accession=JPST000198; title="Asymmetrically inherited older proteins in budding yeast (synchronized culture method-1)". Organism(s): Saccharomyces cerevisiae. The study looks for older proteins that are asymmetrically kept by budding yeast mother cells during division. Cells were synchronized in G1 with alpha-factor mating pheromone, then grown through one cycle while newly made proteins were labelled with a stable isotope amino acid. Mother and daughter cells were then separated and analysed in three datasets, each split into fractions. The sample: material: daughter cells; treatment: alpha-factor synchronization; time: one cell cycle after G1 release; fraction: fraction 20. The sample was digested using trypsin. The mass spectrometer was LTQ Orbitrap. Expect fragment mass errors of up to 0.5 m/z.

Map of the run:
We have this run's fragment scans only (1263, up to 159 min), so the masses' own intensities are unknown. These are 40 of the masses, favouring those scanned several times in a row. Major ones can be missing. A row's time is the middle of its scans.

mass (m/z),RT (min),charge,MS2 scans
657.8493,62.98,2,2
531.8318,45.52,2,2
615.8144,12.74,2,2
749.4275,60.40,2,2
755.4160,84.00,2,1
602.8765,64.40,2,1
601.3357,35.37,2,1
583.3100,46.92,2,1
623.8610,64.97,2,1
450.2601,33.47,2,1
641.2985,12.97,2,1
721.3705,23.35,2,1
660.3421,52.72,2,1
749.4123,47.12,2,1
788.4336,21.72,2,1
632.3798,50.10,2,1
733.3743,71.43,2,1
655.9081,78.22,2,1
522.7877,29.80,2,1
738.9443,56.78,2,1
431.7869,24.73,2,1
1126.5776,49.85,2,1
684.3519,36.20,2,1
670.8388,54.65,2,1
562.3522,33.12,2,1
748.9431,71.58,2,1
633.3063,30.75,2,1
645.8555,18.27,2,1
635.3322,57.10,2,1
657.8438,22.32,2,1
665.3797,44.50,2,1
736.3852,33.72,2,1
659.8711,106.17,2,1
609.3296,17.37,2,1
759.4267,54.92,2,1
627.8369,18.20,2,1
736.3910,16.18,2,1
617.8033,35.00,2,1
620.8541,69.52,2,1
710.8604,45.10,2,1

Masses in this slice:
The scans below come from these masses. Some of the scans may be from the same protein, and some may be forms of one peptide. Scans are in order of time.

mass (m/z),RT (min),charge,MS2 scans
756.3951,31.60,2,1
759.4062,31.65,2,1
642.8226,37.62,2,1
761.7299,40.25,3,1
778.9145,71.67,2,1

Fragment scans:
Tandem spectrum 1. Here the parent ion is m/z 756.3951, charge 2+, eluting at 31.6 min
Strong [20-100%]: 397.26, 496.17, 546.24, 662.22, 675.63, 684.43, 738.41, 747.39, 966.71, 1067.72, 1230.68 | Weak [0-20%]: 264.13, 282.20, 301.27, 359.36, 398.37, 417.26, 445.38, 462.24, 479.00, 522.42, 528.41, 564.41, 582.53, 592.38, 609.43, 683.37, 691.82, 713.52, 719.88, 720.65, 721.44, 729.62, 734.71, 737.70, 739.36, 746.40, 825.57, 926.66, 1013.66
Putative IDs: {"SGHYTPIPAGSSPLK": "90%"}
From: H/ACA ribonucleoprotein complex subunit CBF5 (CBF5, P33322)
Peak labels: b3-H2O at 264.13; b3 at 282.20; a4 at 417.26; b4 at 445.38; b5-H2O at 528.41; b5 at 546.24; y13-H2O++ at 675.63; b14++ at 683.37; y13++ at 684.43; b7-H2O at 738.41; b7-H2O isotope at 739.36; precursor-H2O++ at 747.39; a8 at 825.57; y10 at 966.71; y11 at 1067.72; y12 at 1230.68

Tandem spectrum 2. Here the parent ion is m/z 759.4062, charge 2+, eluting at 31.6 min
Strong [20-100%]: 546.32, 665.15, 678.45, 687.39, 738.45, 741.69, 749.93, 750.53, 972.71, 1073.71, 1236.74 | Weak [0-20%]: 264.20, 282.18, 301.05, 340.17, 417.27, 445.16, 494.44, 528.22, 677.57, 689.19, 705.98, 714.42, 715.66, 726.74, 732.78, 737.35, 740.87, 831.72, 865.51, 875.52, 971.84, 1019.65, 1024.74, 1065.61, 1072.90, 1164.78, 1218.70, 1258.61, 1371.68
Compared with scan 1, the neutral mass is about 6.02 Da heavier. Recurring here: that scan's b3, b4 and b5. Moved by the same mass, divided by the ion's charge: that scan's y10 to 972.71, y11 to 1073.71, y12 to 1236.74, y13++ to 687.39.
Putative IDs: {"SGHYTPIPAGSSPLK[Label:13C(6)]": "99%"}
From: H/ACA ribonucleoprotein complex subunit CBF5 (CBF5, P33322)
Peak labels: b3-H2O at 264.20; b3 at 282.18; a4 at 417.27; b4 at 445.16; b5-H2O at 528.22; b5 at 546.32; y13-H2O++ at 678.45; y13++ at 687.39; b7-H2O at 738.45; precursor-H2O++ at 750.53; y9 at 875.52; y10 at 972.71; y11 at 1073.71; y12-H2O at 1218.70; y12 at 1236.74

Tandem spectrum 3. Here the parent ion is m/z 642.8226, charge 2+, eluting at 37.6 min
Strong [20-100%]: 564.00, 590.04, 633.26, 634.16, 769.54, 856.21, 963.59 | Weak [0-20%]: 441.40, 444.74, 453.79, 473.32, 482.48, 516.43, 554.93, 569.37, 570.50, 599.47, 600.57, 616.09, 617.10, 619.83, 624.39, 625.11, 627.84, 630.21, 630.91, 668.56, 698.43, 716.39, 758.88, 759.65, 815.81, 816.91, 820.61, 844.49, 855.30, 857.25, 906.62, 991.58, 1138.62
Putative IDs: {"SAYGHTVQFFK": "99%"}
From: Altered inheritance of mitochondria protein 24, mitochondrial (AIM24, P47127)
Peak labels: y3 at 441.40; y7-H2O++ at 444.74; y7++ at 453.79; y8++ at 482.48; b5 at 516.43; y9-H2O++ at 554.93; y9++ at 564.00; y4 at 569.37; y10++ or b6-H2O at 599.47; precursor-H2O++ at 634.16; y5 at 668.56; b7-H2O at 698.43; b7 at 716.39; y6 at 769.54; b8 at 844.49; y7 at 906.62; y8 at 963.59; b9 at 991.58; b10 at 1138.62

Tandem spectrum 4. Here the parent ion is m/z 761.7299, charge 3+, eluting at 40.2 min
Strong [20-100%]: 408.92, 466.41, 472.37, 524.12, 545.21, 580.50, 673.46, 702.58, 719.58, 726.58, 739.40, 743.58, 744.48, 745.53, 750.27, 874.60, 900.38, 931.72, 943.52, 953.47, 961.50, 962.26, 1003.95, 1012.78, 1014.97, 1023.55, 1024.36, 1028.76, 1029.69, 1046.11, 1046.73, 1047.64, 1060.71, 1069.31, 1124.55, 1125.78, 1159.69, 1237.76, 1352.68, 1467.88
Putative IDs: {"RQFIQSNSYIDDNNKVTLK": "99%"}
From: Probable dipeptidyl peptidase 3 (YOL057W, Q08225)
Peak labels: y7++ at 408.92; y8++ at 466.41; y9++ at 524.12; b4 at 545.21; y10++ or y15+++ at 580.50; b5 at 673.46; y6 at 702.58; b7 at 874.60; y8 at 931.72; b8-H2O at 943.52; b8 at 961.50; b16++ at 962.26; b17++ at 1012.78; y9-NH3 at 1029.69; y9 at 1046.73; y9 isotope at 1047.64; b18++ at 1069.31; b9 at 1124.55; y10 at 1159.69; b10 at 1237.76; b11 at 1352.68; b12 at 1467.88

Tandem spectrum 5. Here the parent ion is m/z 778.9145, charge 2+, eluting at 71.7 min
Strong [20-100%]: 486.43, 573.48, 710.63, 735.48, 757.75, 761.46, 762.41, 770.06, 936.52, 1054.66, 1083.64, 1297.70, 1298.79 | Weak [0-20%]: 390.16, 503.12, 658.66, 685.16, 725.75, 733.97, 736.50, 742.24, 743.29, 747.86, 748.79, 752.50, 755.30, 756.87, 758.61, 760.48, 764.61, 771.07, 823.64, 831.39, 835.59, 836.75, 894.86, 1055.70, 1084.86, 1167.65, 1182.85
Putative IDs: {"MKDVFTSFVQNIK": "99%"}
From: Serine/threonine-protein kinase STE20 (STE20, Q03497)
Peak labels: precursor-H2O++ at 770.06; y7 at 835.59; y8 at 936.52; y9 at 1083.64; y10 at 1182.85; y11 or b11 at 1297.70

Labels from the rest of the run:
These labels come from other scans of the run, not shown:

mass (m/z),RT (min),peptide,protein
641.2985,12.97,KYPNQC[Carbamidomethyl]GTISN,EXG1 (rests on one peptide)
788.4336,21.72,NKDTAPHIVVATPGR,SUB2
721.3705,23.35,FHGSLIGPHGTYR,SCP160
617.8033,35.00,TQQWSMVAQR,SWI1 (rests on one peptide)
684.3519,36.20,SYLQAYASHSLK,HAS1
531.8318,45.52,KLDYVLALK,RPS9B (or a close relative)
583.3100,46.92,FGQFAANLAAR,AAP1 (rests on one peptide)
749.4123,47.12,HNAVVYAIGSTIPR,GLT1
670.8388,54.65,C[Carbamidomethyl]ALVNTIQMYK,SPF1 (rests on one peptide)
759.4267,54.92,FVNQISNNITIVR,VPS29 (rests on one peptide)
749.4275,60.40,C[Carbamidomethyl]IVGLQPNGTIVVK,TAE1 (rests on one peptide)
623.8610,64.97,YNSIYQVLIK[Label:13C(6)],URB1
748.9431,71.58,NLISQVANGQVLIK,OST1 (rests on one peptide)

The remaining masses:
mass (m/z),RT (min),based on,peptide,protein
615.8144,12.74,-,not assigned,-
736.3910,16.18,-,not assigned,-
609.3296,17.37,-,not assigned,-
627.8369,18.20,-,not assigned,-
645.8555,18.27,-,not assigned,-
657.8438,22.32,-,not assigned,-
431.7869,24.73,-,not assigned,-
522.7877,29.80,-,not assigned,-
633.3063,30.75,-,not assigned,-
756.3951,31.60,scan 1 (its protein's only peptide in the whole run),SGHYTPIPAGSSPLK,CBF5 (rests on one peptide)
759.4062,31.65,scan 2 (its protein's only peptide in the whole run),SGHYTPIPAGSSPLK[Label:13C(6)],CBF5 (rests on one peptide)
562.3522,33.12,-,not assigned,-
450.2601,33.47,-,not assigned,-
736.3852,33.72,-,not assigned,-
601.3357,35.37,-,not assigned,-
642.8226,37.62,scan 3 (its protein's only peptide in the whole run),SAYGHTVQFFK,AIM24 (rests on one peptide)
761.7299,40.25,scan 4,RQFIQSNSYIDDNNKVTLK,YOL057W
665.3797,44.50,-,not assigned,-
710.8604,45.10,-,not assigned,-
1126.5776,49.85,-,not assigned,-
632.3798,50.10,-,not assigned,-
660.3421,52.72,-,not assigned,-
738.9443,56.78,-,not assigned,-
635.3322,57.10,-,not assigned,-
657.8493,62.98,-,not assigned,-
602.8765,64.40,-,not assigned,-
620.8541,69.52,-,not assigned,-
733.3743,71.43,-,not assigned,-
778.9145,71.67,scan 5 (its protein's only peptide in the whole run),MKDVFTSFVQNIK,STE20 (rests on one peptide)
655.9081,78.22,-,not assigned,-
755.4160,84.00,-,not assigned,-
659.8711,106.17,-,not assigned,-